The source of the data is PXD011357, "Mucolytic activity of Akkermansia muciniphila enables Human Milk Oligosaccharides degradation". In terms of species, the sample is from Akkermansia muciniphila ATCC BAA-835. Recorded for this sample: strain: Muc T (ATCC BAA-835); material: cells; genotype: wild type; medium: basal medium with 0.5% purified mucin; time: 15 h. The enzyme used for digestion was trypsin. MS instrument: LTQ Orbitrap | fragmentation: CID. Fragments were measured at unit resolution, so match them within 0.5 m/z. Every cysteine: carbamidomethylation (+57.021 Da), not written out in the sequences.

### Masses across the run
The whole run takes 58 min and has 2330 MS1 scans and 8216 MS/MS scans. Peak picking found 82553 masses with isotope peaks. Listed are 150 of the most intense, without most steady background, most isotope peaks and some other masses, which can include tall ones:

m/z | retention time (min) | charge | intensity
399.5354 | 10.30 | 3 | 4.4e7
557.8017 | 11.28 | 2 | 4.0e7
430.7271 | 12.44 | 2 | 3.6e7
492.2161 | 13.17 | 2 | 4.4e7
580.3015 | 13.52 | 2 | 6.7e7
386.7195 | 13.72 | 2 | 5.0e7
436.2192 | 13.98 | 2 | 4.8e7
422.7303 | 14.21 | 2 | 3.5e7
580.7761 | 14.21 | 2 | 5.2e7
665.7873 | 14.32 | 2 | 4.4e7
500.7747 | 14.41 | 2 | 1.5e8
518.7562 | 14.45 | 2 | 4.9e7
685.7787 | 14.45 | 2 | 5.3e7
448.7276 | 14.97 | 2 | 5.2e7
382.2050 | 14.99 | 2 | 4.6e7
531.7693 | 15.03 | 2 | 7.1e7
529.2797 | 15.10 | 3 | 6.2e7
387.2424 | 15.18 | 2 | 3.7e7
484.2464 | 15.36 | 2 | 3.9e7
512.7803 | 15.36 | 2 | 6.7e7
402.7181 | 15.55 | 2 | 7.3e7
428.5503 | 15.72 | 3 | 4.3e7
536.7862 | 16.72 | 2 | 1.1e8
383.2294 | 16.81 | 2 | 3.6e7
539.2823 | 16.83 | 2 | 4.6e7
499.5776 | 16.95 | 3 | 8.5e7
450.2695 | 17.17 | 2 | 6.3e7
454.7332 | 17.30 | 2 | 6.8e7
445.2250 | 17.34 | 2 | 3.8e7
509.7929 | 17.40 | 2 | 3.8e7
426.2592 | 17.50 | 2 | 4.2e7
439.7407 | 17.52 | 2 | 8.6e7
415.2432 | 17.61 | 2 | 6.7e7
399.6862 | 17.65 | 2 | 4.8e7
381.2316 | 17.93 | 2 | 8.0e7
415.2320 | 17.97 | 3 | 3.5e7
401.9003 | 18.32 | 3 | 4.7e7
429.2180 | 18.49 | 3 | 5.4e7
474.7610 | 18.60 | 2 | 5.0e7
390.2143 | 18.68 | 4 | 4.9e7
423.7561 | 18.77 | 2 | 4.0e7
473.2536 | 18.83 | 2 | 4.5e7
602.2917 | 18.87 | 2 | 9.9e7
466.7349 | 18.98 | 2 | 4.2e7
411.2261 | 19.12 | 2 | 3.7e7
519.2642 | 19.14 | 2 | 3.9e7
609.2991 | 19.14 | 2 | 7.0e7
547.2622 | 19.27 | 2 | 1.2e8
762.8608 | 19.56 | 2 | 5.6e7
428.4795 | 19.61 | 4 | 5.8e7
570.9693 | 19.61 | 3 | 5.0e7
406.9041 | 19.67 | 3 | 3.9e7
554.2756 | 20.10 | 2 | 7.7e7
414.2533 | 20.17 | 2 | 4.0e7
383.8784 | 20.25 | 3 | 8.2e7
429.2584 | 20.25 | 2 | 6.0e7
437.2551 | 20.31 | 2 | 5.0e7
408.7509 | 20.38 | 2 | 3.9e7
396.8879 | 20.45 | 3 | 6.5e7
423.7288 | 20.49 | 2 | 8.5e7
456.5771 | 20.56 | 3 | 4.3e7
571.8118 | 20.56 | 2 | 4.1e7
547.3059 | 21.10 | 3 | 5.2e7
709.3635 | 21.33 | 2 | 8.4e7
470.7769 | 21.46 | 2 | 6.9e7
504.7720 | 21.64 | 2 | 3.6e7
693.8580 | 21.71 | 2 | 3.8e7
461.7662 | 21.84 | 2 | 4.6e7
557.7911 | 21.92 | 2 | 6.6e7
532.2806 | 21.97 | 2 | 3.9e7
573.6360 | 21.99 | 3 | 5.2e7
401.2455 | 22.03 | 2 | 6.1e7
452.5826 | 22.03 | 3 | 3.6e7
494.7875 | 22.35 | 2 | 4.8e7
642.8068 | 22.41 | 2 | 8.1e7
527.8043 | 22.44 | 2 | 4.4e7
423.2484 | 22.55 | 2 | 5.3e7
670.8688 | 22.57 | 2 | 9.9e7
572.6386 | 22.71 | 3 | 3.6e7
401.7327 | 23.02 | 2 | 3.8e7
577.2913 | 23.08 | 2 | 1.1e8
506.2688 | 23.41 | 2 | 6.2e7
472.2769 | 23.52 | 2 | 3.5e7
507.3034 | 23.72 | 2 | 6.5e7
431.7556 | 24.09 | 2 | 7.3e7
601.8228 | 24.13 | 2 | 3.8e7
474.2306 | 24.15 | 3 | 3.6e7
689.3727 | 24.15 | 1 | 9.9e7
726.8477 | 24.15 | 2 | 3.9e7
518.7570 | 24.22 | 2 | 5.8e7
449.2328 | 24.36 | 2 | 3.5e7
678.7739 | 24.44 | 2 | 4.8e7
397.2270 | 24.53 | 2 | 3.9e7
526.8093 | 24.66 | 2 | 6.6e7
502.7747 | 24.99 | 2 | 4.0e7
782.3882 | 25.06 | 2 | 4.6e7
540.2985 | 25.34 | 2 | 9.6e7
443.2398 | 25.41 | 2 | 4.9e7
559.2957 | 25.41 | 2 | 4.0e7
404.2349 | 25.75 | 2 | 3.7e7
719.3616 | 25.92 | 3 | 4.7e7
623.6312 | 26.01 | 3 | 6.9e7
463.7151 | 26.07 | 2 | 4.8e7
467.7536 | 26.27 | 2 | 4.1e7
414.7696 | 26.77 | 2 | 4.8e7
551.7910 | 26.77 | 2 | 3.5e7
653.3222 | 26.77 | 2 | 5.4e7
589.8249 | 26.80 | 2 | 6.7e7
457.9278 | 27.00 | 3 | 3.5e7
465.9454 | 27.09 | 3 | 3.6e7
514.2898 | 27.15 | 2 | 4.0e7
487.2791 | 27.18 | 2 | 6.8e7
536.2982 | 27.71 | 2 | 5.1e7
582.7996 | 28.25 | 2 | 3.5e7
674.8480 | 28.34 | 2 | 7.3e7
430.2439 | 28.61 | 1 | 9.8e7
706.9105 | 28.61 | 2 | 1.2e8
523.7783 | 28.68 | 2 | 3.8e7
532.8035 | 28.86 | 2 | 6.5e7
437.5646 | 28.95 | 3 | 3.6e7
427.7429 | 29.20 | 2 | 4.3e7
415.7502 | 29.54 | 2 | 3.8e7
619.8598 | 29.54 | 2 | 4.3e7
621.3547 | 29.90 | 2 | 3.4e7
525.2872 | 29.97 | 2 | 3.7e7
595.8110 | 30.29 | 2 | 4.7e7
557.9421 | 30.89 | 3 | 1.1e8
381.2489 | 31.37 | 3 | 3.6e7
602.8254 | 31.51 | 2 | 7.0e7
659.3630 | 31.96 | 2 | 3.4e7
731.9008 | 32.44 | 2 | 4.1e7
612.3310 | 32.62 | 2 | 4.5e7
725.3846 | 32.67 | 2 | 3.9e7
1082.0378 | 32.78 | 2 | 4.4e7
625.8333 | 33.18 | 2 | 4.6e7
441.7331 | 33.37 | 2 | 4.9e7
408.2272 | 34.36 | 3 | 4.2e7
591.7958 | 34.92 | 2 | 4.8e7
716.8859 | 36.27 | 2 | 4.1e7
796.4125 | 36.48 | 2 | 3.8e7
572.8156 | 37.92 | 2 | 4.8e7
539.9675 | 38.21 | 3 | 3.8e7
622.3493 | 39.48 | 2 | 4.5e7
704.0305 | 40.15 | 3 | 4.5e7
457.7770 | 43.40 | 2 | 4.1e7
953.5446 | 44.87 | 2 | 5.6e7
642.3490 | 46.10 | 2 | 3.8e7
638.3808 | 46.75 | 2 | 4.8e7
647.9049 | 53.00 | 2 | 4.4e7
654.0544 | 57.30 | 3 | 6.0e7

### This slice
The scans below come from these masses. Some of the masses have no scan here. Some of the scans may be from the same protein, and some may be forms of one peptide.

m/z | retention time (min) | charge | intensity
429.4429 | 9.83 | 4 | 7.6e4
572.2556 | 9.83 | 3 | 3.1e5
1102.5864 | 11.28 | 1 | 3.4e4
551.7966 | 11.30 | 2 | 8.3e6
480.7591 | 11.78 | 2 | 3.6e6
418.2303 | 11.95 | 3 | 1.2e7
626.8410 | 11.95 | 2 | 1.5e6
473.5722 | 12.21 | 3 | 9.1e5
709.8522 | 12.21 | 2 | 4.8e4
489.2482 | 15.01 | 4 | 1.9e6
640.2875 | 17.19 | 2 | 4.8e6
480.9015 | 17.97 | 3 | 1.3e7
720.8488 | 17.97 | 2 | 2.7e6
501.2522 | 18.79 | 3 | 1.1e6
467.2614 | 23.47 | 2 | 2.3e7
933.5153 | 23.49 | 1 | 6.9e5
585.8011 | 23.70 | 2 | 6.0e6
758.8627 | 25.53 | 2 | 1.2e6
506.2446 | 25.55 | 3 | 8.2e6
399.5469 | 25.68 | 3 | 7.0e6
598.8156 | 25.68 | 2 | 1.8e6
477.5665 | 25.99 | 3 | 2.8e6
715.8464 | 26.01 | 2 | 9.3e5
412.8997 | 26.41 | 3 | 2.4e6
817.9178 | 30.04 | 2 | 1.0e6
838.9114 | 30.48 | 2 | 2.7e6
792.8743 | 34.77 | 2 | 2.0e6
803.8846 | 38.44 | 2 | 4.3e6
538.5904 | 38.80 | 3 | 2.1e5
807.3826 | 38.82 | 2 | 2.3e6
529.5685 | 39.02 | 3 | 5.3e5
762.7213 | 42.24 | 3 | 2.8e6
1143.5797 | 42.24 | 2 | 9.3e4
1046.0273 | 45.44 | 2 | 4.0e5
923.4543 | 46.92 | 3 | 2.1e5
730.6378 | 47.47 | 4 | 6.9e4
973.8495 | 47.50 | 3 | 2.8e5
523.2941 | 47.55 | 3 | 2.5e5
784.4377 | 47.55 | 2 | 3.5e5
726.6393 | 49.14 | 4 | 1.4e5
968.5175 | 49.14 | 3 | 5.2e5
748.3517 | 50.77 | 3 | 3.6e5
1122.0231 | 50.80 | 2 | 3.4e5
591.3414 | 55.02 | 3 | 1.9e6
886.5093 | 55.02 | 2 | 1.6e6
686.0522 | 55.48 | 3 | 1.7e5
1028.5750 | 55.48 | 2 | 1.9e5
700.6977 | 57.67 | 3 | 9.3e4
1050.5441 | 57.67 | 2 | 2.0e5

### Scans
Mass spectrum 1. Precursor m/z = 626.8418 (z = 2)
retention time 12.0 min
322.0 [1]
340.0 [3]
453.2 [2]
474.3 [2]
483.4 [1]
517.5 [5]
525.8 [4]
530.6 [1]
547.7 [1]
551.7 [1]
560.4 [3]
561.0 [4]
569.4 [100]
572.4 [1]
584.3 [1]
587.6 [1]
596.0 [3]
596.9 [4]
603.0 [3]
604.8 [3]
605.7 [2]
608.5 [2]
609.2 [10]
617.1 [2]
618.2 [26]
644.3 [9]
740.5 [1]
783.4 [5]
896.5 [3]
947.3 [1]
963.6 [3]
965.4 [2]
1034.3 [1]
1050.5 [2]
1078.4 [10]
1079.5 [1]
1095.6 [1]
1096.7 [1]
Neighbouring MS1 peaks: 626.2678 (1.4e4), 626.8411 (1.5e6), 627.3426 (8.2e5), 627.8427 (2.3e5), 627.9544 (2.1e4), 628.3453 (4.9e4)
Peak assignments: y6 (644.3), y9^2+ +HIR (525.8), y10^2+ +S (569.4), b3 +DSH (340.0), b5 +IR (609.2), b9 (965.4), b10 +L (1078.4), y7-17 (783.4), y8-17 (896.5), y10-18^2+ (560.4), b10 M+1 (1079.5)
First choice: DSHIRPASTLR
Estimated confidence: 0.99
Other possibilities: none found
From: Proline--tRNA ligase (proS, B2UL92)

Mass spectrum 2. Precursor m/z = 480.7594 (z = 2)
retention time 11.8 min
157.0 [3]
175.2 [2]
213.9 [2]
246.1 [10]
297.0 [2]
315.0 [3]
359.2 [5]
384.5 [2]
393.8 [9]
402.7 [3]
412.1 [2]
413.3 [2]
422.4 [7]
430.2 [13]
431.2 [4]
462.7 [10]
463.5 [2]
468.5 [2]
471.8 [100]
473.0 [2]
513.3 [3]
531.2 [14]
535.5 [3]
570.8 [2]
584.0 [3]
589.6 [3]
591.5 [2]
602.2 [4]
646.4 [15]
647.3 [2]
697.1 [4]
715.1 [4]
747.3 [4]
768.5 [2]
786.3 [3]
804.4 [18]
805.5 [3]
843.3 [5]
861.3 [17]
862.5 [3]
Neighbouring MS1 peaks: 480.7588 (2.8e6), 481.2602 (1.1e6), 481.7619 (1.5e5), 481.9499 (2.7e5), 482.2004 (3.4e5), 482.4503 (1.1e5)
Peak assignments: y1 +R (175.2), y2 +A (246.1), y3 +I (359.2), y4 +A (430.2), y6 +DT (646.4), y7 +T (747.3), y8 +G (804.4), y8^2+ (402.7), y9 +G (861.3), b7 (602.2), b9 +IA (786.3), y8-18^2+ (393.8), y9-18 (843.3), b6 or y5 (531.2), precursor-18^2+ (471.8), y6 M+1 (647.3), y8 M+1 (805.5), y9 M+1 (862.5)
First choice: VGGTDTAIAR
Estimated confidence: 0.99
Other possibilities: none found
From: Peptidase M42 family protein (Amuc_0537, B2UP05)

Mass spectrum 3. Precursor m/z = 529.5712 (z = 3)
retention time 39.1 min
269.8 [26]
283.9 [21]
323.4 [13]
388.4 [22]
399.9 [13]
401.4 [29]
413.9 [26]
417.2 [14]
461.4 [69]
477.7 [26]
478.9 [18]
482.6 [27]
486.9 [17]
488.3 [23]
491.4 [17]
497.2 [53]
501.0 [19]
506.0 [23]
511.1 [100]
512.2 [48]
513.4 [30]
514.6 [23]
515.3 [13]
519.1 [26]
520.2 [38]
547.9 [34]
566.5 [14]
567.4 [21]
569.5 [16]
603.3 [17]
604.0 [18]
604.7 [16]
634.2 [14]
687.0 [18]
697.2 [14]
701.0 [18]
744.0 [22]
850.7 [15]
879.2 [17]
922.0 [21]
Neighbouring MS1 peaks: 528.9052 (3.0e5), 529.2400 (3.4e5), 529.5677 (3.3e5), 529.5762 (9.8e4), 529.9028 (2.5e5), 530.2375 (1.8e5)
Peak assignments: none
First choice: unknown

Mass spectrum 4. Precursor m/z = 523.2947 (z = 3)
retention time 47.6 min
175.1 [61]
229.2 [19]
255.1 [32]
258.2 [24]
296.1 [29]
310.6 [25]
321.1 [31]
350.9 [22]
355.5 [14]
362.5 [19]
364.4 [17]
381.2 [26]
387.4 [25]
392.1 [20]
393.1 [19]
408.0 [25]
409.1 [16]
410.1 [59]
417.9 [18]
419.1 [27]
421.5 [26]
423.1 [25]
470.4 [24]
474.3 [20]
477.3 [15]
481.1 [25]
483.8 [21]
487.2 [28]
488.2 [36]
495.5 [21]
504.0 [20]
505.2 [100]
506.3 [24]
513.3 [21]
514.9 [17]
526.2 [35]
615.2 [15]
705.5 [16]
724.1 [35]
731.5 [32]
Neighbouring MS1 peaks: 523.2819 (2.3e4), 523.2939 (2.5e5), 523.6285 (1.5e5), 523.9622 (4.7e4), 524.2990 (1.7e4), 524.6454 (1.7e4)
Peak assignments: y1 +R (175.1), y6 (731.5), y7^2+ +L (423.1), y9^2+ +AL (514.9), b8^2+ (419.1), b9^2+ +E (483.8), b8-18^2+ (410.1)
First choice: IESIPALLELENAR
Estimated confidence: 0.90
Other possibilities: none found
From: DNA mismatch repair protein MutL (mutL, B2ULE2)

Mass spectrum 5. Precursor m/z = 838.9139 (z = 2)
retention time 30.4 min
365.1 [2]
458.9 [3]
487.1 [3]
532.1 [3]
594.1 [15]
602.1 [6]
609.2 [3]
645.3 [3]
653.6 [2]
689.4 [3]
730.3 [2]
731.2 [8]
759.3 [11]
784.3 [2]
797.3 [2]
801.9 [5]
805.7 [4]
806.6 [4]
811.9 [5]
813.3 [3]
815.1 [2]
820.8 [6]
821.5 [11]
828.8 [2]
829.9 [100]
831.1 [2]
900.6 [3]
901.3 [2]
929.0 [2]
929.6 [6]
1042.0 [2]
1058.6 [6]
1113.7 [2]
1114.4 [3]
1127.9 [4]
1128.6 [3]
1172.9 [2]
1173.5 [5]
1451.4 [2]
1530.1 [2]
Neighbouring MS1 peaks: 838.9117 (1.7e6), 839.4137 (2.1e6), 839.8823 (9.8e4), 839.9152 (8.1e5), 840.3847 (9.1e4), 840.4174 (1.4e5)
Peak assignments: y5 (532.1), y6 +L (645.3), y7 +N (759.3), y9 +VA (929.6), y10 +E (1058.6), y11 +D (1173.5), y8-17 (813.3), b4-17 (487.1), b5-17 (602.1), b6-18 (730.3), b6-17 (731.2), b8-17 (901.3), precursor-18^2+ (829.9)
First choice: QPDYDEVANLNSIAK
Estimated confidence: 0.99
Other possibilities: none found
From: N-acetylglucosamine-6-phosphate deacetylase (Amuc_0948, B2UQP5)

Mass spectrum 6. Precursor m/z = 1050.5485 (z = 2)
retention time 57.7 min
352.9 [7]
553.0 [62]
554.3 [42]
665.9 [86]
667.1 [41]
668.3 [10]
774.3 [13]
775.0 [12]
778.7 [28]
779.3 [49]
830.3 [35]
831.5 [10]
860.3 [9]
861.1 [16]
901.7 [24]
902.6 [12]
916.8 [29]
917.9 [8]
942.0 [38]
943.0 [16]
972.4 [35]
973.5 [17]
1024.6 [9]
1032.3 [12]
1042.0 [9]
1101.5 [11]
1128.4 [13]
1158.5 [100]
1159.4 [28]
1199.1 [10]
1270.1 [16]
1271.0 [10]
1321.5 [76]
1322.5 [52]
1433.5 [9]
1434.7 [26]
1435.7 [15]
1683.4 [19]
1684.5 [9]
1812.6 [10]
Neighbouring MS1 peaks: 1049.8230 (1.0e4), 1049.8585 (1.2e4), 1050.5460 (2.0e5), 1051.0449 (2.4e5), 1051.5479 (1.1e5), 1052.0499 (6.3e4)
Peak assignments: y4 (554.3), y6 +YI (830.3), y7 +A (901.7), y8 +A (972.4), y9 +E (1101.5), y10 +G (1158.5), y11 +Y (1321.5), y12 +L (1434.7), y13^2+ +L (774.3), y15^2+ +GD (860.3), y16^2+ +I (916.8), b6 (553.0), b8 +LL (779.3), b11 +YGE (1128.4), b14 +AAY (1433.5), b17 +IHE (1812.6), a4 (352.9), y6 M+1 (831.5), y7 M+1 (902.6), y8 M+1 (973.5), y10 M+1 (1159.4), y11 M+1 (1322.5), y12 M+1 (1435.7)
First choice: (-17.03)-QGVIGDLLYGEAAYIHELR
Estimated confidence: 0.99
Other possibilities: none found
From: Glycosyl hydrolase family 109 protein 1 (Amuc_0017, B2UL75)

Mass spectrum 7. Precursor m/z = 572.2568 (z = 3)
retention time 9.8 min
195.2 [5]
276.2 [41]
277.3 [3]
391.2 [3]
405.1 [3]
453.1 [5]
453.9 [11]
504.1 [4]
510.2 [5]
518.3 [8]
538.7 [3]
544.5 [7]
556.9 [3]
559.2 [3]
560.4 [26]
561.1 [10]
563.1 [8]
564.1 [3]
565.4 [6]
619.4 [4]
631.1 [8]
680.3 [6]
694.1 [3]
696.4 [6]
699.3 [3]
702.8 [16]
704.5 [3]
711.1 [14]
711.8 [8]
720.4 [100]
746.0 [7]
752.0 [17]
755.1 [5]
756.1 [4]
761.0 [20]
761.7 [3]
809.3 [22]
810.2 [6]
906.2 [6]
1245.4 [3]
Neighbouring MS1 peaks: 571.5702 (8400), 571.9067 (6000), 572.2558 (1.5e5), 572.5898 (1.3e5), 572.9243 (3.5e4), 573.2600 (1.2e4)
Peak assignments: y2 +TR (276.2), y3 +D (391.2), y5 +SS (565.4), y6 +D (680.3), y9^2+ +LPE (510.2), y13^2+ (761.0), b2 +GH (195.2), b4 +EE (453.1), b9^2+ (518.3), b11^2+ +DS (619.4), b13^2+ +SD (720.4), y13-18^2+ (752.0), b5-18 (563.1), b13-18^2+ (711.1), y8^2+ or b8^2+ (453.9), y7 or b7 (809.3), b5-18 M+1 (564.1)
First choice: GHEEKDLPEDSSDTR
Estimated confidence: 0.99
Other possibilities: none found
From: LamG domain-containing protein (Amuc_1989, B2UNT4)

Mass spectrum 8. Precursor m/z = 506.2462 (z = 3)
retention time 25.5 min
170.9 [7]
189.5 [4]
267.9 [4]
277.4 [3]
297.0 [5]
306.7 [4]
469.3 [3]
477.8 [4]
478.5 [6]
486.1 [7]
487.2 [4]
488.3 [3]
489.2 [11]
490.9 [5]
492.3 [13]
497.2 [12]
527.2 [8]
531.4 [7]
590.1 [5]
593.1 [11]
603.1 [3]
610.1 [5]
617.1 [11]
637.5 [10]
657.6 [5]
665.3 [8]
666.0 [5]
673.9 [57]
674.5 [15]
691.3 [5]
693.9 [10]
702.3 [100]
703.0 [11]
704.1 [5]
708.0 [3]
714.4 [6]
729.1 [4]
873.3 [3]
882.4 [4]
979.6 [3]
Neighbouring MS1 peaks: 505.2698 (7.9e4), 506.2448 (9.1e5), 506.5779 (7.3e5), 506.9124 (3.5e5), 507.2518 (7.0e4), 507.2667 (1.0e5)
Peak assignments: y8^2+ (531.4), y10^2+ +GN (617.1), y11^2+ +N (673.9), y12^2+ +G (702.3), b2 +LG (170.9), b10^2+ (593.1), b9-18^2+ (527.2)
First choice: LGNGNYHEWIEGK
Estimated confidence: 0.98
Other possibilities: none found
From: Glycosyl hydrolase family 109 protein 1 (Amuc_0017, B2UL75)

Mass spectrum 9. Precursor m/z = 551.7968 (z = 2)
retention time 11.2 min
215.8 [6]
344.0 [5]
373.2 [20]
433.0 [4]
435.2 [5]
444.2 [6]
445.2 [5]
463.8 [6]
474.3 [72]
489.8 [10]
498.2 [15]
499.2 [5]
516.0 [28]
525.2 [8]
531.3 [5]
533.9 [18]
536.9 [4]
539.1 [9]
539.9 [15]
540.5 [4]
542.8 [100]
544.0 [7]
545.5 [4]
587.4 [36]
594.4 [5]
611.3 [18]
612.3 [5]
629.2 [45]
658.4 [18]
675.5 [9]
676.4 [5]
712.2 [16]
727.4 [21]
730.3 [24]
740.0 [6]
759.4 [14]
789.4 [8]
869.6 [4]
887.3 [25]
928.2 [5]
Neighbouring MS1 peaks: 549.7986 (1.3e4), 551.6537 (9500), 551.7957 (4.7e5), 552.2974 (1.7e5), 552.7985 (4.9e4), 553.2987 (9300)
Peak assignments: y3 +PTR (373.2), y4 +T (474.3), y5 +I (587.4), y6 +A (658.4), y7 +T (759.4), y8 +Q (887.3), y8^2+ (444.2), b3 +SQQ (344.0), b5 +TA (516.0), b6 +I (629.2), b7 +T (730.3), b9 +PT (928.2), y8-18 (869.6), b5-18 (498.2), b6-18 (611.3), b7-18 (712.2), precursor-18^2+ (542.8)
First choice: SQQTAITPTR
Estimated confidence: 0.99
Other possibilities: none found
From: Proline--tRNA ligase (proS, B2UL92)

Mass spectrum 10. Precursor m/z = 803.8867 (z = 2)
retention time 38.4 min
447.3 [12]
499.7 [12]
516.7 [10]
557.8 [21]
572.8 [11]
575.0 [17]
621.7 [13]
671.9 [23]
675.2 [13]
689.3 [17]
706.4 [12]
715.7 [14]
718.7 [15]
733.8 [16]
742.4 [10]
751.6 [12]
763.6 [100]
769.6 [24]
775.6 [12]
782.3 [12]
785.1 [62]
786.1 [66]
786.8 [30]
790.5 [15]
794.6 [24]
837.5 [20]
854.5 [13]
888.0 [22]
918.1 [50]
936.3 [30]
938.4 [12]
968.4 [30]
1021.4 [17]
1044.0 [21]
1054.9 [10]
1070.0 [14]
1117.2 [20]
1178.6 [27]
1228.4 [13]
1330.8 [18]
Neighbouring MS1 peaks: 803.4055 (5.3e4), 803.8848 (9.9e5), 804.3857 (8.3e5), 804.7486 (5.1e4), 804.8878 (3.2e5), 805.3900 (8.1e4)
Peak assignments: y7 (837.5), y8 +V (936.3), y10 +EI (1178.6), b8-18 (968.4), precursor-18^2+ (794.6)
First choice: ELWEIVDTSEETR
Estimated confidence: 0.90
Other possibilities: none found
From: Glycosyl hydrolase family 109 protein 1 (Amuc_0017, B2UL75)

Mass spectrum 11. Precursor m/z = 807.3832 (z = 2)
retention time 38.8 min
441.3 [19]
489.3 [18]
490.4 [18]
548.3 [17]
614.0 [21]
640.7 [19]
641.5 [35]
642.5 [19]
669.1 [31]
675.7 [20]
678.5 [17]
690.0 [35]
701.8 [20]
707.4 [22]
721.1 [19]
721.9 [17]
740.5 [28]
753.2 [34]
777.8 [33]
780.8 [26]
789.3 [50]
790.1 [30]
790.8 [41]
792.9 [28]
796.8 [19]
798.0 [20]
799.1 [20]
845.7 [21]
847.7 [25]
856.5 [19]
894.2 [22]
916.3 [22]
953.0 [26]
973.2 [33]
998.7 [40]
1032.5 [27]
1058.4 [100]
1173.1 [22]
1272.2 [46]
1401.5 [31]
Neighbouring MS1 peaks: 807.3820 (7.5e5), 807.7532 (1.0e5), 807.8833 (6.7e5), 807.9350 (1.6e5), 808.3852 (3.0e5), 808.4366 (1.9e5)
Peak assignments: y3 +YMK (441.3), y5 +AE (641.5), y6 +V (740.5), y9 +CAS (1058.4), y11 +DV (1272.2), y12 +E (1401.5), b9 (973.2), y5 M+1 (642.5)
First choice: VLEDVCASVAEYMK
Estimated confidence: 0.90
Other possibilities: none found
From: N-acetylglucosamine-6-phosphate deacetylase (Amuc_0948, B2UQP5)

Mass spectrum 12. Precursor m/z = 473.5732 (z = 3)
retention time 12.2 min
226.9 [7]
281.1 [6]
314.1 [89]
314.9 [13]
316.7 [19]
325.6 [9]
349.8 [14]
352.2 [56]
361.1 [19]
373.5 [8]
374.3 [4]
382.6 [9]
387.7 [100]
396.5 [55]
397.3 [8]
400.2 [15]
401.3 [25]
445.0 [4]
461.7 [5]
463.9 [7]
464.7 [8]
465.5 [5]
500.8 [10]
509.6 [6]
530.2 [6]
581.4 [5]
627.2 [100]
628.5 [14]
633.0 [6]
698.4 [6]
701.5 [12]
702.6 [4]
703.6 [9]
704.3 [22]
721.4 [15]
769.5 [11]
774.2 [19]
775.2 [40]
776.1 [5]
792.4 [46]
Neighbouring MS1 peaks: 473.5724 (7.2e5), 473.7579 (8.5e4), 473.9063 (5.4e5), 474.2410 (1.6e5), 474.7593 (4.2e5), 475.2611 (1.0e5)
Peak assignments: y3 +PER (401.3), y4 +E (530.2), y5 +P (627.2), y5^2+ (314.1), y6 +A (698.4), y6^2+ (349.8), y7 +A (769.5), y11^2+ (581.4), b6^2+ (325.6), b7 +A (721.4), b7^2+ (361.1), b8 +A (792.4), b8^2+ (396.5), b10^2+ +PE (509.6), b6-18^2+ (316.7), b7-18^2+ (352.2), b10-18^2+ (500.8), b8-18^2+ or y11^3+ (387.7)
First choice: QEIHAAAAPEPER
Estimated confidence: 0.99
Other possibilities: none found
From: DNA mismatch repair protein MutL (mutL, B2ULE2)

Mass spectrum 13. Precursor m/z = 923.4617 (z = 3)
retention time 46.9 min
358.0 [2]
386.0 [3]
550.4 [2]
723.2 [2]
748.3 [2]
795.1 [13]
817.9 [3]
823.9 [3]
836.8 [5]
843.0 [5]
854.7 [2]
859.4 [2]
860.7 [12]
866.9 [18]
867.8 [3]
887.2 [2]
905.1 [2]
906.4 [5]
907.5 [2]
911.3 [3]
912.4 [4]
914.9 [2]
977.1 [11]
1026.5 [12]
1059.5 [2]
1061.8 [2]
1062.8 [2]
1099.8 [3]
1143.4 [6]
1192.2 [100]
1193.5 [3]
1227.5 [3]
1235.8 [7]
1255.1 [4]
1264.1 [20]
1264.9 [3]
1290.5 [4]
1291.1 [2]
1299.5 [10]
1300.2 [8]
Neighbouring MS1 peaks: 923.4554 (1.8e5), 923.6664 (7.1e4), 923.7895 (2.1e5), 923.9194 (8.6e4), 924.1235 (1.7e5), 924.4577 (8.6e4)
Peak assignments: y10^2+ (550.4), y17^2+ (977.1), y18^2+ +V (1026.5), y21^2+ +PYA (1192.2), y21^3+ (795.1), y22^2+ +S (1235.8), y23^2+ +G (1264.1), y24^2+ +A (1299.5), y24^3+ (866.9), b5 (386.0), b12 (1193.5), y23-18^2+ (1255.1), y15-18^2+ or y24-18^3+ (860.7)
First choice: GLAGSPYAVVDYFDVDPDLASSPEKR
Estimated confidence: 0.90
Other possibilities: none found
From: Alpha amylase catalytic region (Amuc_1637, B2UM13)

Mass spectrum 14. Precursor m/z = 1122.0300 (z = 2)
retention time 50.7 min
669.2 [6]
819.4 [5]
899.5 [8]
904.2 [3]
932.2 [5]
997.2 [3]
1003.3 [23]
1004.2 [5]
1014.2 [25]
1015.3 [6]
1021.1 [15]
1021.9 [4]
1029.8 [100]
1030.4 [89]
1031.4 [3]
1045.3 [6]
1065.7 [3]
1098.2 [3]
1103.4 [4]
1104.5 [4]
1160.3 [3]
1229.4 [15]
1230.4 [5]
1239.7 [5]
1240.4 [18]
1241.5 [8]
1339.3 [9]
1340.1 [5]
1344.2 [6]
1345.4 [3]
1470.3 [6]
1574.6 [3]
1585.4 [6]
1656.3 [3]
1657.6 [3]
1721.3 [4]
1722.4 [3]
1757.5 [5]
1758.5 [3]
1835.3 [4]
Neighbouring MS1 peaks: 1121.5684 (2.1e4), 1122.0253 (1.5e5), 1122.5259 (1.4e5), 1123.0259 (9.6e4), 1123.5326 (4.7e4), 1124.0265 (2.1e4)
Peak assignments: y5 (669.2), y7 +DD (899.5), y8 +D (1014.2), y10 +LL (1240.4), y11 +V (1339.3), y12 +M (1470.3), y13 +D (1585.4), y15 +TA (1757.5), y18^2+ +PGF (1029.8), b9 (904.2), b10 +V (1003.3), b12 +LL (1229.4), b15 +DDD (1574.6), y8-17 (997.2), y18-18^2+ or y18-17^2+ (1021.1), b10 M+1 (1004.2), y8 M+1 (1015.3), b12 M+1 (1230.4), y10 M+1 (1241.5), y11 M+1 (1340.1), y15 M+1 (1758.5)
First choice: IAPGFTADMVLLDDDFNTCK
Estimated confidence: 0.99
Other possibilities: none found
From: N-acetylglucosamine-6-phosphate deacetylase (Amuc_0948, B2UQP5)

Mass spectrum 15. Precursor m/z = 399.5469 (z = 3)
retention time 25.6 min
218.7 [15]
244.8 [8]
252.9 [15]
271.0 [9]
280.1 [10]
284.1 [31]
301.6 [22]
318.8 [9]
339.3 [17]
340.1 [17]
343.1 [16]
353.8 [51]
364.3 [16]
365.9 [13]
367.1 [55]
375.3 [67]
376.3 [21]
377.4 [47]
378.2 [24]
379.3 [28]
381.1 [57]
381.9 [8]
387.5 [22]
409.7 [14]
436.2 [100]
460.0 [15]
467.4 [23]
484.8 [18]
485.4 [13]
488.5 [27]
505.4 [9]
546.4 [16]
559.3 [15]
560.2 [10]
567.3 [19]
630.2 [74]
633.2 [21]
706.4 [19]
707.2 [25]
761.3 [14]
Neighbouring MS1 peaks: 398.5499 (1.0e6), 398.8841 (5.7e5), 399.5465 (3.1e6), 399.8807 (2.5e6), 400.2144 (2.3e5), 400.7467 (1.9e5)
Peak assignments: y3 +GFR (379.3), y4 +G (436.2), y4^2+ (218.7), y5 +M (567.3), y5^2+ (284.1), y6^2+ +Y (365.9), b5 (467.4), b6 +Y (630.2), b7 +M (761.3), b7^2+ (381.1), b8^2+ +G (409.7)
First choice: KPGAIYMGGFR
Estimated confidence: 0.99
Other possibilities: none found
From: Glycosyl hydrolase family 109 protein 1 (Amuc_0017, B2UL75)

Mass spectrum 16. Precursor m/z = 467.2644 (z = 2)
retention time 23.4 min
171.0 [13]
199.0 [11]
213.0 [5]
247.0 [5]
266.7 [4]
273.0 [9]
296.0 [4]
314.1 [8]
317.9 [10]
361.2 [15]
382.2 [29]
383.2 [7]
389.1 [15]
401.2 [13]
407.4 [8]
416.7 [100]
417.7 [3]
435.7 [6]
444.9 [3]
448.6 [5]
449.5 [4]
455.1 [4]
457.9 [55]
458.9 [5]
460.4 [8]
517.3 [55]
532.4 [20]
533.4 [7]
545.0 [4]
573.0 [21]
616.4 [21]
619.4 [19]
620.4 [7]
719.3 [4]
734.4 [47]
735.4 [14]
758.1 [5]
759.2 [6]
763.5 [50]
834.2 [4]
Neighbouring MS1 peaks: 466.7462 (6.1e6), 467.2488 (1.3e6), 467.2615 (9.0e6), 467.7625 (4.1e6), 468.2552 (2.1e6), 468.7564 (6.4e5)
Peak assignments: y3 +GER (361.2), y4 +V (460.4), y5 +G (517.3), y6 +V (616.4), y7 +F (763.5), y7^2+ (382.2), b2 +VA (171.0), b3 +F (317.9), b8 (759.2), precursor-18^2+ (457.9)
First choice: VAFVGVGER
Estimated confidence: 0.99
Other possibilities: none found
From: Glycosyl hydrolase family 109 protein 1 (Amuc_0017, B2UL75)

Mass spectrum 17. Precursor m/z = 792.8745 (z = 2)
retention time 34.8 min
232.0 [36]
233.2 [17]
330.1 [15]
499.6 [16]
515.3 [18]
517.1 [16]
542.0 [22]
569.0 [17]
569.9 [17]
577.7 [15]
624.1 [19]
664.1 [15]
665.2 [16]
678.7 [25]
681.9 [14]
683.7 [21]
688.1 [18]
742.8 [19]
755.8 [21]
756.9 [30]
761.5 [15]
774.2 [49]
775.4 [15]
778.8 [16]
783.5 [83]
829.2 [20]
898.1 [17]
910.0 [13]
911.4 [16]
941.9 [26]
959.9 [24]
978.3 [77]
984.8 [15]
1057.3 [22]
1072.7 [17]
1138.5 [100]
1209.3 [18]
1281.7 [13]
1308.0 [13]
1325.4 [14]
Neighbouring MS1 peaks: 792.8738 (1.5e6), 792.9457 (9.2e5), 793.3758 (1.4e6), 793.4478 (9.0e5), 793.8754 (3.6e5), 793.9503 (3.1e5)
Peak assignments: y9 (978.3), y10 +C (1138.5), y11 +A (1209.3), y12^2+ +F (678.7), b6 (664.1), b8 +DM (910.0), b12 (1325.4), precursor-18^2+ (783.5)
First choice: LDFACGDMNTSIIK
Estimated confidence: 0.99
Other possibilities: none found
From: Glycosyl hydrolase family 109 protein 1 (Amuc_0017, B2UL75)

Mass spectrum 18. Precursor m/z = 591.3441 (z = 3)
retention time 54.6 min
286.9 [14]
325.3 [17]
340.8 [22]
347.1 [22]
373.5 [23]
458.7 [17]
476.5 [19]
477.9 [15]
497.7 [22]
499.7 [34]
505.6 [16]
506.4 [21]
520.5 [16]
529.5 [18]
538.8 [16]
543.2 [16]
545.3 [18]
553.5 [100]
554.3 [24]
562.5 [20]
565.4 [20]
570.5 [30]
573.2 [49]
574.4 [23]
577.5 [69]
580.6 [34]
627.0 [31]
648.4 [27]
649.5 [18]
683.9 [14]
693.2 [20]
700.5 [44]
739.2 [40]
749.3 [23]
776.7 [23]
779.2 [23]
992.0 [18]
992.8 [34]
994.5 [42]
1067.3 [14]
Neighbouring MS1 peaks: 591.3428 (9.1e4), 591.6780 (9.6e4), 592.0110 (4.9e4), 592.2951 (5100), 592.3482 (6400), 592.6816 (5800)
Peak assignments: y3 +PTR (373.5), y4 +F (520.5), y5 +G (577.5), y6 +A (648.4), b10^2+ (506.4), b13^2+ +LAG (627.0), b14^2+ +F (700.5), b15^2+ +P (749.3), b5-17 (565.4)
First choice: LNLIQGTLGTLAGFPTR
Estimated confidence: 0.90
Other possibilities: none found
From: Glycosyl hydrolase family 109 protein 1 (Amuc_0017, B2UL75)

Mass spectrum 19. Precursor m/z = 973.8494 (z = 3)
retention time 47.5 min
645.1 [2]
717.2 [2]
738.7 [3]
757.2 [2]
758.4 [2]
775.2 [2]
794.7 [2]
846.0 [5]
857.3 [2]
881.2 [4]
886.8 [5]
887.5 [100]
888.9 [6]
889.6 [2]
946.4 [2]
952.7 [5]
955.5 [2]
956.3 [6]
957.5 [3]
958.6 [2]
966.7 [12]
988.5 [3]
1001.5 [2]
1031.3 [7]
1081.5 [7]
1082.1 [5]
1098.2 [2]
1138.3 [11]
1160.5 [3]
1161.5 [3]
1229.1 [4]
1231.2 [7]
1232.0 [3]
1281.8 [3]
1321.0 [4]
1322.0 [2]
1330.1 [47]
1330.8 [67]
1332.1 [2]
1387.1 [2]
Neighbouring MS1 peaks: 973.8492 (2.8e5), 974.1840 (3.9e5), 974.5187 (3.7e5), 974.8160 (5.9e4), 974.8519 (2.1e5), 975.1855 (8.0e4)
Peak assignments: y14^2+ (738.7), y18^2+ (966.7), y19^2+ +E (1031.3), y21^2+ +LT (1138.3), y23^2+ +GE (1231.2), y24^2+ +T (1281.8), y25^2+ +P (1330.1), b7 (758.4), b9 +TE (988.5), y25^3+ or y9-18 (887.5)
First choice: M(+15.99)IPTGELTEPFVIRPTSETVIGAAFAR
Estimated confidence: 0.90
Other possibilities: none found
From: Proline--tRNA ligase (proS, B2UL92)

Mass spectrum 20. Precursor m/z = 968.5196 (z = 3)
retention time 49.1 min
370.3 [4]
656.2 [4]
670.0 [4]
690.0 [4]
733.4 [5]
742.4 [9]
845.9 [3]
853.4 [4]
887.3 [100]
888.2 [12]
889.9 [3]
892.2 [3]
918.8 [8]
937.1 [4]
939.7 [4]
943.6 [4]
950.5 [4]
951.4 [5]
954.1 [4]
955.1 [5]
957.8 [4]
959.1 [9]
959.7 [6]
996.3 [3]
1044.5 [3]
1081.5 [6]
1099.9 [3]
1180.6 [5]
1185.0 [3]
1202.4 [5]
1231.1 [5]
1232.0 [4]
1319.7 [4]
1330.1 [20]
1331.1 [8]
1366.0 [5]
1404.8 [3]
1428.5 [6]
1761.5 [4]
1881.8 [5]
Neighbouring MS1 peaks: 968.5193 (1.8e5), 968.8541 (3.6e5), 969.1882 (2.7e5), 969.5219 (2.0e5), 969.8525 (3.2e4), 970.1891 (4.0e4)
Peak assignments: y13 (1319.7), y20^2+ (1081.5), y23^2+ +GEL (1231.1), y25^3+ +PT (887.3), b7 (742.4), b16^2+ (892.2), b20^2+ (1099.9), b22^2+ +IG (1185.0), y26-18^3+ (918.8), y25^2+ or b25^2+ (1330.1)
First choice: MIPTGELTEPFVIRPTSETVIGAAFAR
Estimated confidence: 0.90
Other possibilities: none found
From: Proline--tRNA ligase (proS, B2UL92)

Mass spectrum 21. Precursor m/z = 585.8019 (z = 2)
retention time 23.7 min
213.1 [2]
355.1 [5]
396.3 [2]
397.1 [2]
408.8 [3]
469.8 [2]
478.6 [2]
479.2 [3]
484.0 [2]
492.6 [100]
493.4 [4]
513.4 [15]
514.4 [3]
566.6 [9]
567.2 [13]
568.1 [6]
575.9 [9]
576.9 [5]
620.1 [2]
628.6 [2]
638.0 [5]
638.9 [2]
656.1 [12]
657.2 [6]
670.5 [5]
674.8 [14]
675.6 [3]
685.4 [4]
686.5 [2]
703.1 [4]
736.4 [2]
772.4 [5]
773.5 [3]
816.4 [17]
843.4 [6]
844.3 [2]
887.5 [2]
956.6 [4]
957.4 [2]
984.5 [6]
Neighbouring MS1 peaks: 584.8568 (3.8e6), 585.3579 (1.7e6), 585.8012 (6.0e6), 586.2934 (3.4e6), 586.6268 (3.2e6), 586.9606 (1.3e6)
Peak assignments: y7 (816.4), y7^2+ (408.8), y8 +A (887.5), y9 +P (984.5), y9^2+ (492.6), b4 (355.1)
First choice: GEPAPCILTGR
Estimated confidence: 0.90
Other possibilities: none found
From: Proline--tRNA ligase (proS, B2UL92)

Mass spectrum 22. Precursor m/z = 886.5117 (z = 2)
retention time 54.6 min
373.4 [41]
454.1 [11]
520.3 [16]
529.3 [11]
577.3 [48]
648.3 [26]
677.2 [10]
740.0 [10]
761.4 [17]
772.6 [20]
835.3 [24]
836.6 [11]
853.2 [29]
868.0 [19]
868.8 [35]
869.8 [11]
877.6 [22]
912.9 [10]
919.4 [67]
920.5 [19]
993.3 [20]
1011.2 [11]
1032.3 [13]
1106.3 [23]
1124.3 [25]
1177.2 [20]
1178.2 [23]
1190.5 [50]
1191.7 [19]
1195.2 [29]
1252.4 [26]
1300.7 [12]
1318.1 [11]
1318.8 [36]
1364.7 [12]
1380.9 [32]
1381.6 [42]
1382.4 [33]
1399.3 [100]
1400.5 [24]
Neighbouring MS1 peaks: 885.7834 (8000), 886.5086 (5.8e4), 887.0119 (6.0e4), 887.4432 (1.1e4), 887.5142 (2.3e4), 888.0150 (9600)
Same neutral mass as scan 18, at another charge and at about the same time. Shared peaks include that scan's y3, y4, y5 and y6.
Peak assignments: y3 +PTR (373.4), y4 +F (520.3), y5 +G (577.3), y6 +A (648.3), y7 +L (761.4), y9 +GT (919.4), y10 +L (1032.3), y12 +GT (1190.5), y13 +Q (1318.8), b4 (454.1), b8 (853.2), b10 +GT (1011.2), b11 +L (1124.3), b13 +AG (1252.4), b8-18 (835.3), b10-18 (993.3), b14-18 (1381.6), precursor-18^2+ (877.6), y9 M+1 (920.5)
First choice: LNLIQGTLGTLAGFPTR
Estimated confidence: 0.99
Other possibilities: none found
From: Glycosyl hydrolase family 109 protein 1 (Amuc_0017, B2UL75)

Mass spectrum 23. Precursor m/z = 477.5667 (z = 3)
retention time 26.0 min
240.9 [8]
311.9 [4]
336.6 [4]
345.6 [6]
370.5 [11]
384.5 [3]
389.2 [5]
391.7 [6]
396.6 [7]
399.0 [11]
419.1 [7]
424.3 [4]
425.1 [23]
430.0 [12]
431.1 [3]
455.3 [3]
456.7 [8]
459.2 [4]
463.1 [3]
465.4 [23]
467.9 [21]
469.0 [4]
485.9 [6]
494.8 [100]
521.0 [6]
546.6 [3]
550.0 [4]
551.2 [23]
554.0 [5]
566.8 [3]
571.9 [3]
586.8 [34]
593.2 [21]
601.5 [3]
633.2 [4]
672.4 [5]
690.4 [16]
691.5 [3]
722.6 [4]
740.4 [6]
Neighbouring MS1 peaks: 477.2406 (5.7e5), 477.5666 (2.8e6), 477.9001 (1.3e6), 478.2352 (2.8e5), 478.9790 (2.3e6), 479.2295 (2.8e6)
Peak assignments: y7^2+ (430.0), y8^2+ +E (494.8), y9^2+ +I (551.2), y10^2+ +A (586.8), b4-18 (425.1)
First choice: EEAIEETLTMHK
Estimated confidence: 0.90
Other possibilities: none found
From: Proline--tRNA ligase (proS, B2UL92)

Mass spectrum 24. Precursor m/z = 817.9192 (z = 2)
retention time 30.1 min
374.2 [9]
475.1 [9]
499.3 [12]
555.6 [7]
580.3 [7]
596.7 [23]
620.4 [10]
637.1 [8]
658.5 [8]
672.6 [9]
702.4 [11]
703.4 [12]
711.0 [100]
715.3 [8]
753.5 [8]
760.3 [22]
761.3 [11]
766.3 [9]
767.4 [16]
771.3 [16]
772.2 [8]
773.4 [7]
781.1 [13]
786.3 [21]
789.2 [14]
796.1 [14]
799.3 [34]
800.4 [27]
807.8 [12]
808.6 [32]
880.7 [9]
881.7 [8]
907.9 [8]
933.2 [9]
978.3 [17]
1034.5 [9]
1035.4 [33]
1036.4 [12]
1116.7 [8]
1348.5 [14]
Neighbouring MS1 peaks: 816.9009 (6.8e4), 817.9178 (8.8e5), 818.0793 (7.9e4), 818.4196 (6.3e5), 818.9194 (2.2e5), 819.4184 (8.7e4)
Peak assignments: y4 (580.3), y12^2+ (711.0), precursor-18^2+ (808.6)
First choice: LTPVETDEGIEYIR
Estimated confidence: 0.60
Other possibilities: anything else - 0.40
From: Nodulation protein L (Amuc_0739, B2UQ40), if the peptide is right

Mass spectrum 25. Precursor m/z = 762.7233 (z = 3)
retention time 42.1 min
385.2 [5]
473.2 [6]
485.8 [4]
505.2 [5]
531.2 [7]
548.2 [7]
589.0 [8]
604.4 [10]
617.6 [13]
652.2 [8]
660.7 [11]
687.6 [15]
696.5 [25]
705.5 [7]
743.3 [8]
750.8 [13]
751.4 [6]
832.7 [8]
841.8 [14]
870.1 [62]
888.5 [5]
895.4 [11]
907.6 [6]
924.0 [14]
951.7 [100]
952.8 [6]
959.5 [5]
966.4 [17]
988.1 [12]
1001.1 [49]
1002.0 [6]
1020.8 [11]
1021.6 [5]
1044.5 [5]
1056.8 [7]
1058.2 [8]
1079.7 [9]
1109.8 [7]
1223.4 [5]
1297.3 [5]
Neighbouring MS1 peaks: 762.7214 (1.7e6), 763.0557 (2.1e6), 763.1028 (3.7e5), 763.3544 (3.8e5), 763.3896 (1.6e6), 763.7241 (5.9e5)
Peak assignments: y4 (473.2), y5 +M (604.4), y7 +QY (895.4), y8 +A (966.4), y9 +I (1079.7), y10^2+ +P (589.0), y11^2+ +G (617.6), y16^2+ (870.1), y17^2+ +Y (951.7), y18^2+ +V (1001.1), y19^2+ +N (1058.2), b4 (385.2), b5 +Y (548.2), b13^2+ (660.7), b14^2+ +A (696.5), b16^2+ +QY (841.8), b17^2+ +M (907.6), b19^2+ +NL (1020.8), b20^2+ +A (1056.8), b5-17 (531.2), b15-18^2+ (751.4)
First choice: NGNVYPTHGLGPIAQYMNLAR
Estimated confidence: 0.99
Other possibilities: none found
From: Glycosyl hydrolase family 109 protein 1 (Amuc_0017, B2UL75)

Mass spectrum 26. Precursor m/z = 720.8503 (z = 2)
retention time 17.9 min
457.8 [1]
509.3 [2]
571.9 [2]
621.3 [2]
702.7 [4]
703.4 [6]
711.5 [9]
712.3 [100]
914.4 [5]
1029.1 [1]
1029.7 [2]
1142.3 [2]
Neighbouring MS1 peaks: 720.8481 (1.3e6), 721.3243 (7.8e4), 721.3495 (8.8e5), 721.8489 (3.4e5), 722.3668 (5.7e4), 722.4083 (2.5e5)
Peak assignments: y7 (914.4), y9 +LD (1142.3), y10^2+ +V (621.3), precursor-18^2+ (711.5)
First choice: QAVLDHCEELAR
Estimated confidence: 0.90
Other possibilities: none found
From: Proline--tRNA ligase (proS, B2UL92)

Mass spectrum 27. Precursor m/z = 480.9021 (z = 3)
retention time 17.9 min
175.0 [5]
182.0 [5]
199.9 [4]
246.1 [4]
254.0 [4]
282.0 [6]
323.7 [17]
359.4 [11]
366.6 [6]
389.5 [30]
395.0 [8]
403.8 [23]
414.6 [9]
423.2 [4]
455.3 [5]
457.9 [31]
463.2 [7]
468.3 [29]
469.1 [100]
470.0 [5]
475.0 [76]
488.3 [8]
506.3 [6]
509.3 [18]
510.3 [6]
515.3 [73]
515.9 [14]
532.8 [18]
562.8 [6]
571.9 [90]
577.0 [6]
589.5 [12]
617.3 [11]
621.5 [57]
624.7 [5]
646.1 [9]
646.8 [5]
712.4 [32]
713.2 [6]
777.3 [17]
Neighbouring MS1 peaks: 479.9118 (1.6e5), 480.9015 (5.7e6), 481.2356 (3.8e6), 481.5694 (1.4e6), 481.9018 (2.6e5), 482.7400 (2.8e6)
Peak assignments: y1 +R (175.0), y2 +A (246.1), y3 +L (359.4), y4 +E (488.3), y5 +E (617.3), y6 +C (777.3), y6^2+ (389.5), y7^2+ +H (457.9), y8^2+ +D (515.3), y9^2+ +L (571.9), y10^2+ +V (621.5), y10^3+ (414.6), y8-18^2+ (506.3), y9-18^2+ (562.8), b2-18 (182.0), b5-18 (509.3), b6-18^2+ (323.7), b7-18^2+ (403.8), b8-18^2+ (468.3), b9-18^2+ (532.8), b10-18^2+ (589.5), precursor-18^3+ (475.0)
First choice: QAVLDHCEELAR
Estimated confidence: 0.99
Other possibilities: none found
From: Proline--tRNA ligase (proS, B2UL92)

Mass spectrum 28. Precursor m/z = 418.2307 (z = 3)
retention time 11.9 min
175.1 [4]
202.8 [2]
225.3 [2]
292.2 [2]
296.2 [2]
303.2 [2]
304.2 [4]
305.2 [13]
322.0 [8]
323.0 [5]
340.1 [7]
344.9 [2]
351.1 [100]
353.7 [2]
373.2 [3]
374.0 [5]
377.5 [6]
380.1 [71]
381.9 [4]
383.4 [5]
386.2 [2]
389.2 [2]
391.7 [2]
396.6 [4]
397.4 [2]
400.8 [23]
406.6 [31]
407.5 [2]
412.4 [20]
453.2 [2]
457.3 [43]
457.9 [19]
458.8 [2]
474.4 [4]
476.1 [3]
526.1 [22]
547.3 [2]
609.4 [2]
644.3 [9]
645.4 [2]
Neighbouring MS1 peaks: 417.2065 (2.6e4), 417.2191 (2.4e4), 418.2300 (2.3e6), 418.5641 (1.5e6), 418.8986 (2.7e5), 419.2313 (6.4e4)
Same neutral mass as scan 1, in a different charge state and at about the same time. Shared peaks include that scan's b3, b5, y6 and y9^2+.
Peak assignments: y5 (547.3), y6 +P (644.3), y7^2+ +R (400.8), y8^2+ +I (457.3), y9^2+ +H (526.1), y9^3+ (351.1), y10^3+ +S (380.1), b3 +DSH (340.1), b4 +I (453.2), b5 +R (609.4), b5^2+ (305.2), precursor-18^3+ (412.4), y6 M+1 (645.4)
First choice: DSHIRPASTLR
Estimated confidence: 0.99
Other possibilities: none found
From: Proline--tRNA ligase (proS, B2UL92)

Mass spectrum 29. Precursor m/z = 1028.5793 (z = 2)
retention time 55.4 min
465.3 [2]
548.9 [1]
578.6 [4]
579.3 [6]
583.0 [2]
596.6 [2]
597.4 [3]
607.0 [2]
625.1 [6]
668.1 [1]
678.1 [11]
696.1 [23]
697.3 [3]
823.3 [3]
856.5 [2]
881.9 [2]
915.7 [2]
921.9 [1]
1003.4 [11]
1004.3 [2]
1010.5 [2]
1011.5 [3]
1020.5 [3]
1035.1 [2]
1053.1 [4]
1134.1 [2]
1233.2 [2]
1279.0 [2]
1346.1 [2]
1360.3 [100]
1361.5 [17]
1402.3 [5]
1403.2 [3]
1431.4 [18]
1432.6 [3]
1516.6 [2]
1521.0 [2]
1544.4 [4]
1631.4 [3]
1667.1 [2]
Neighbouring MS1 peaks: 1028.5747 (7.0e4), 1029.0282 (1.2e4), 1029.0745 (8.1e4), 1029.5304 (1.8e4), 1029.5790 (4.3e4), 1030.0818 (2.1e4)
Peak assignments: y9 (1003.4), y12 +PEM (1360.3), y13 +A (1431.4), y14 +L (1544.4), y15 +S (1631.4), b6 (625.1), b7 +A (696.1), b6-18 (607.0), b7-18 (678.1), y9 M+1 (1004.3), y12 M+1 (1361.5), y13 M+1 (1432.6)
First choice: VLLVSLAPEMPGAIEFIEK
Estimated confidence: 0.90
Other possibilities: none found
From: N-acetylglucosamine-6-phosphate deacetylase (Amuc_0948, B2UQP5)

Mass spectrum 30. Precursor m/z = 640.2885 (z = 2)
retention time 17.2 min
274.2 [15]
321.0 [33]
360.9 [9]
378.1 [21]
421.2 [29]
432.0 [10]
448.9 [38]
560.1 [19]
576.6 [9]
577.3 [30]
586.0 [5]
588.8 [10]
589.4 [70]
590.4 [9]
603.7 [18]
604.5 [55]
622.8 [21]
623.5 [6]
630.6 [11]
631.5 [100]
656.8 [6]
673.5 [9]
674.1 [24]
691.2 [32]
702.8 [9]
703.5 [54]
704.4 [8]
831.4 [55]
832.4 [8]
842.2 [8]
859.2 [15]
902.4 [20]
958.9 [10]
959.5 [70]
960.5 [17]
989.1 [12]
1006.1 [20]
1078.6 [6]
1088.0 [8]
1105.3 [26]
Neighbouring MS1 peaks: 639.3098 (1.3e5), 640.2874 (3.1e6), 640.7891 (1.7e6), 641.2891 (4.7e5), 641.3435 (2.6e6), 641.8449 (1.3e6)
Peak assignments: y2 +VR (274.2), y3 +F (421.2), y5 +PA (589.4), y6 +N (703.5), y7 +Q (831.4), y8 +A (902.4), y9 +G (959.5), b2 +CC (321.0), b3 +G (378.1), b4 +A (448.9), b5 +Q (577.3), b6 +N (691.2), b8 +PA (859.2), b10 +FV (1105.3), b5-17 (560.1), b6-17 (674.1), b8-17 (842.2), precursor-18^2+ (631.5), y5 M+1 (590.4), y6 M+1 (704.4), y7 M+1 (832.4), y9 M+1 (960.5)
First choice: CCGAQNPAFVR
Estimated confidence: 0.99
Other possibilities: none found
From: N-acetylglucosamine-6-phosphate deacetylase (Amuc_0948, B2UQP5)

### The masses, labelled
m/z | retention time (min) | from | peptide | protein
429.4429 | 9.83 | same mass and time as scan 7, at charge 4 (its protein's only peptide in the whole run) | GHEEKDLPEDSSDTR | LamG domain-containing protein (B2UNT4) (rests on one peptide)
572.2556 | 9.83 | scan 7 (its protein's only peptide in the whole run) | GHEEKDLPEDSSDTR | LamG domain-containing protein (B2UNT4) (rests on one peptide)
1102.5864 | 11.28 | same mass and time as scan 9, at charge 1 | SQQTAITPTR | proS
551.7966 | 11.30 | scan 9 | SQQTAITPTR | proS
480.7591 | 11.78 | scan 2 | VGGTDTAIAR | Peptidase M42 family protein (B2UP05)
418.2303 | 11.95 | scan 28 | DSHIRPASTLR | proS
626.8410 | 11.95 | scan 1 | DSHIRPASTLR | proS
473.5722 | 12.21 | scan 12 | QEIHAAAAPEPER | mutL
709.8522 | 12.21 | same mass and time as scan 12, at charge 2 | QEIHAAAAPEPER | mutL
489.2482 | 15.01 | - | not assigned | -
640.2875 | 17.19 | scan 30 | CCGAQNPAFVR | N-acetylglucosamine-6-phosphate deacetylase (B2UQP5)
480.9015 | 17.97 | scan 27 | QAVLDHCEELAR | proS
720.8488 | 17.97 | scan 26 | QAVLDHCEELAR | proS
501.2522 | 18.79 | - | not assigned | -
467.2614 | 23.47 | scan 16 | VAFVGVGER | Amuc_0017
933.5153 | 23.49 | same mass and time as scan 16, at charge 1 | VAFVGVGER | Amuc_0017
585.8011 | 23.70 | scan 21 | GEPAPCILTGR | proS
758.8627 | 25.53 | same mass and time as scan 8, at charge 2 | LGNGNYHEWIEGK | Amuc_0017
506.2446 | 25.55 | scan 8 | LGNGNYHEWIEGK | Amuc_0017
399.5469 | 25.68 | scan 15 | KPGAIYMGGFR | Amuc_0017
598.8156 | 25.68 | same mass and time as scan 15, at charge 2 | KPGAIYMGGFR | Amuc_0017
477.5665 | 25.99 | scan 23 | EEAIEETLTMHK | proS
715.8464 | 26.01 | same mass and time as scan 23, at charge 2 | EEAIEETLTMHK | proS
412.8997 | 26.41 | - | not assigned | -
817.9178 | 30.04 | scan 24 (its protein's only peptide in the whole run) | LTPVETDEGIEYIR (uncertain) | Nodulation protein L (B2UQ40), if the peptide is right (rests on one peptide)
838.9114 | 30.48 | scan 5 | QPDYDEVANLNSIAK | N-acetylglucosamine-6-phosphate deacetylase (B2UQP5)
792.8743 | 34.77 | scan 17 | LDFACGDMNTSIIK | Amuc_0017
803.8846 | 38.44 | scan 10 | ELWEIVDTSEETR | Amuc_0017
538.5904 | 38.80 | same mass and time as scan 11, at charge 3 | VLEDVCASVAEYMK | N-acetylglucosamine-6-phosphate deacetylase (B2UQP5)
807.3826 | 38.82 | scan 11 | VLEDVCASVAEYMK | N-acetylglucosamine-6-phosphate deacetylase (B2UQP5)
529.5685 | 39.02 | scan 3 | not assigned | -
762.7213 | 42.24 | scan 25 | NGNVYPTHGLGPIAQYMNLAR | Amuc_0017
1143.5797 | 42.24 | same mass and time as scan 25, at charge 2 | NGNVYPTHGLGPIAQYMNLAR | Amuc_0017
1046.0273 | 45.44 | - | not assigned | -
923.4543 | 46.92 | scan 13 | GLAGSPYAVVDYFDVDPDLASSPEKR | Alpha amylase catalytic region (B2UM13)
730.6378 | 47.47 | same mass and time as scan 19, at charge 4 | M(+15.99)IPTGELTEPFVIRPTSETVIGAAFAR | proS
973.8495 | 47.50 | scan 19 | M(+15.99)IPTGELTEPFVIRPTSETVIGAAFAR | proS
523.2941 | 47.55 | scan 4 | IESIPALLELENAR | mutL
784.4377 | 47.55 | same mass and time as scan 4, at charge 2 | IESIPALLELENAR | mutL
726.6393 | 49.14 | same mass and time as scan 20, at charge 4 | MIPTGELTEPFVIRPTSETVIGAAFAR | proS
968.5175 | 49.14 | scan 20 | MIPTGELTEPFVIRPTSETVIGAAFAR | proS
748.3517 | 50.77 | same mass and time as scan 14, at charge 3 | IAPGFTADMVLLDDDFNTCK | N-acetylglucosamine-6-phosphate deacetylase (B2UQP5)
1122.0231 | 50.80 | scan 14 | IAPGFTADMVLLDDDFNTCK | N-acetylglucosamine-6-phosphate deacetylase (B2UQP5)
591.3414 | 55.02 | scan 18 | LNLIQGTLGTLAGFPTR | Amuc_0017
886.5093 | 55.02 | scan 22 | LNLIQGTLGTLAGFPTR | Amuc_0017
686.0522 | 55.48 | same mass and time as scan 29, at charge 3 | VLLVSLAPEMPGAIEFIEK | N-acetylglucosamine-6-phosphate deacetylase (B2UQP5)
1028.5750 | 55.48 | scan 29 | VLLVSLAPEMPGAIEFIEK | N-acetylglucosamine-6-phosphate deacetylase (B2UQP5)
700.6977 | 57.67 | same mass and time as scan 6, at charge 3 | (-17.03)-QGVIGDLLYGEAAYIHELR | Amuc_0017
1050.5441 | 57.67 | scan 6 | (-17.03)-QGVIGDLLYGEAAYIHELR | Amuc_0017

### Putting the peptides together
- Scans 1, 9, 19, 20, 21, 23, 26, 27 and 28: 6 peptides of Proline--tRNA ligase (proS, B2UL92). These scans cover residues 2-11, 113-139, 186-197, 320-331, 426-436 and 484-494 of its 506 residues.
- Scans 4 and 12: 2 peptides of DNA mismatch repair protein MutL (mutL, B2ULE2). These scans cover residues 332-344 and 535-548 of its 633 residues.
- Scans 5, 11, 14, 29 and 30: 5 peptides of N-acetylglucosamine-6-phosphate deacetylase (Amuc_0948, B2UQP5). These scans cover residues 104-117, 138-182 and 352-371 of its 382 residues.
- Scans 6, 8, 10, 15, 16, 17, 18, 22 and 25: 8 peptides of Glycosyl hydrolase family 109 protein 1 (Amuc_0017, B2UL75). These scans cover residues 58-68, 77-85, 184-196, 220-238, 260-280, 315-328, 350-366 and 372-384 of its 481 residues.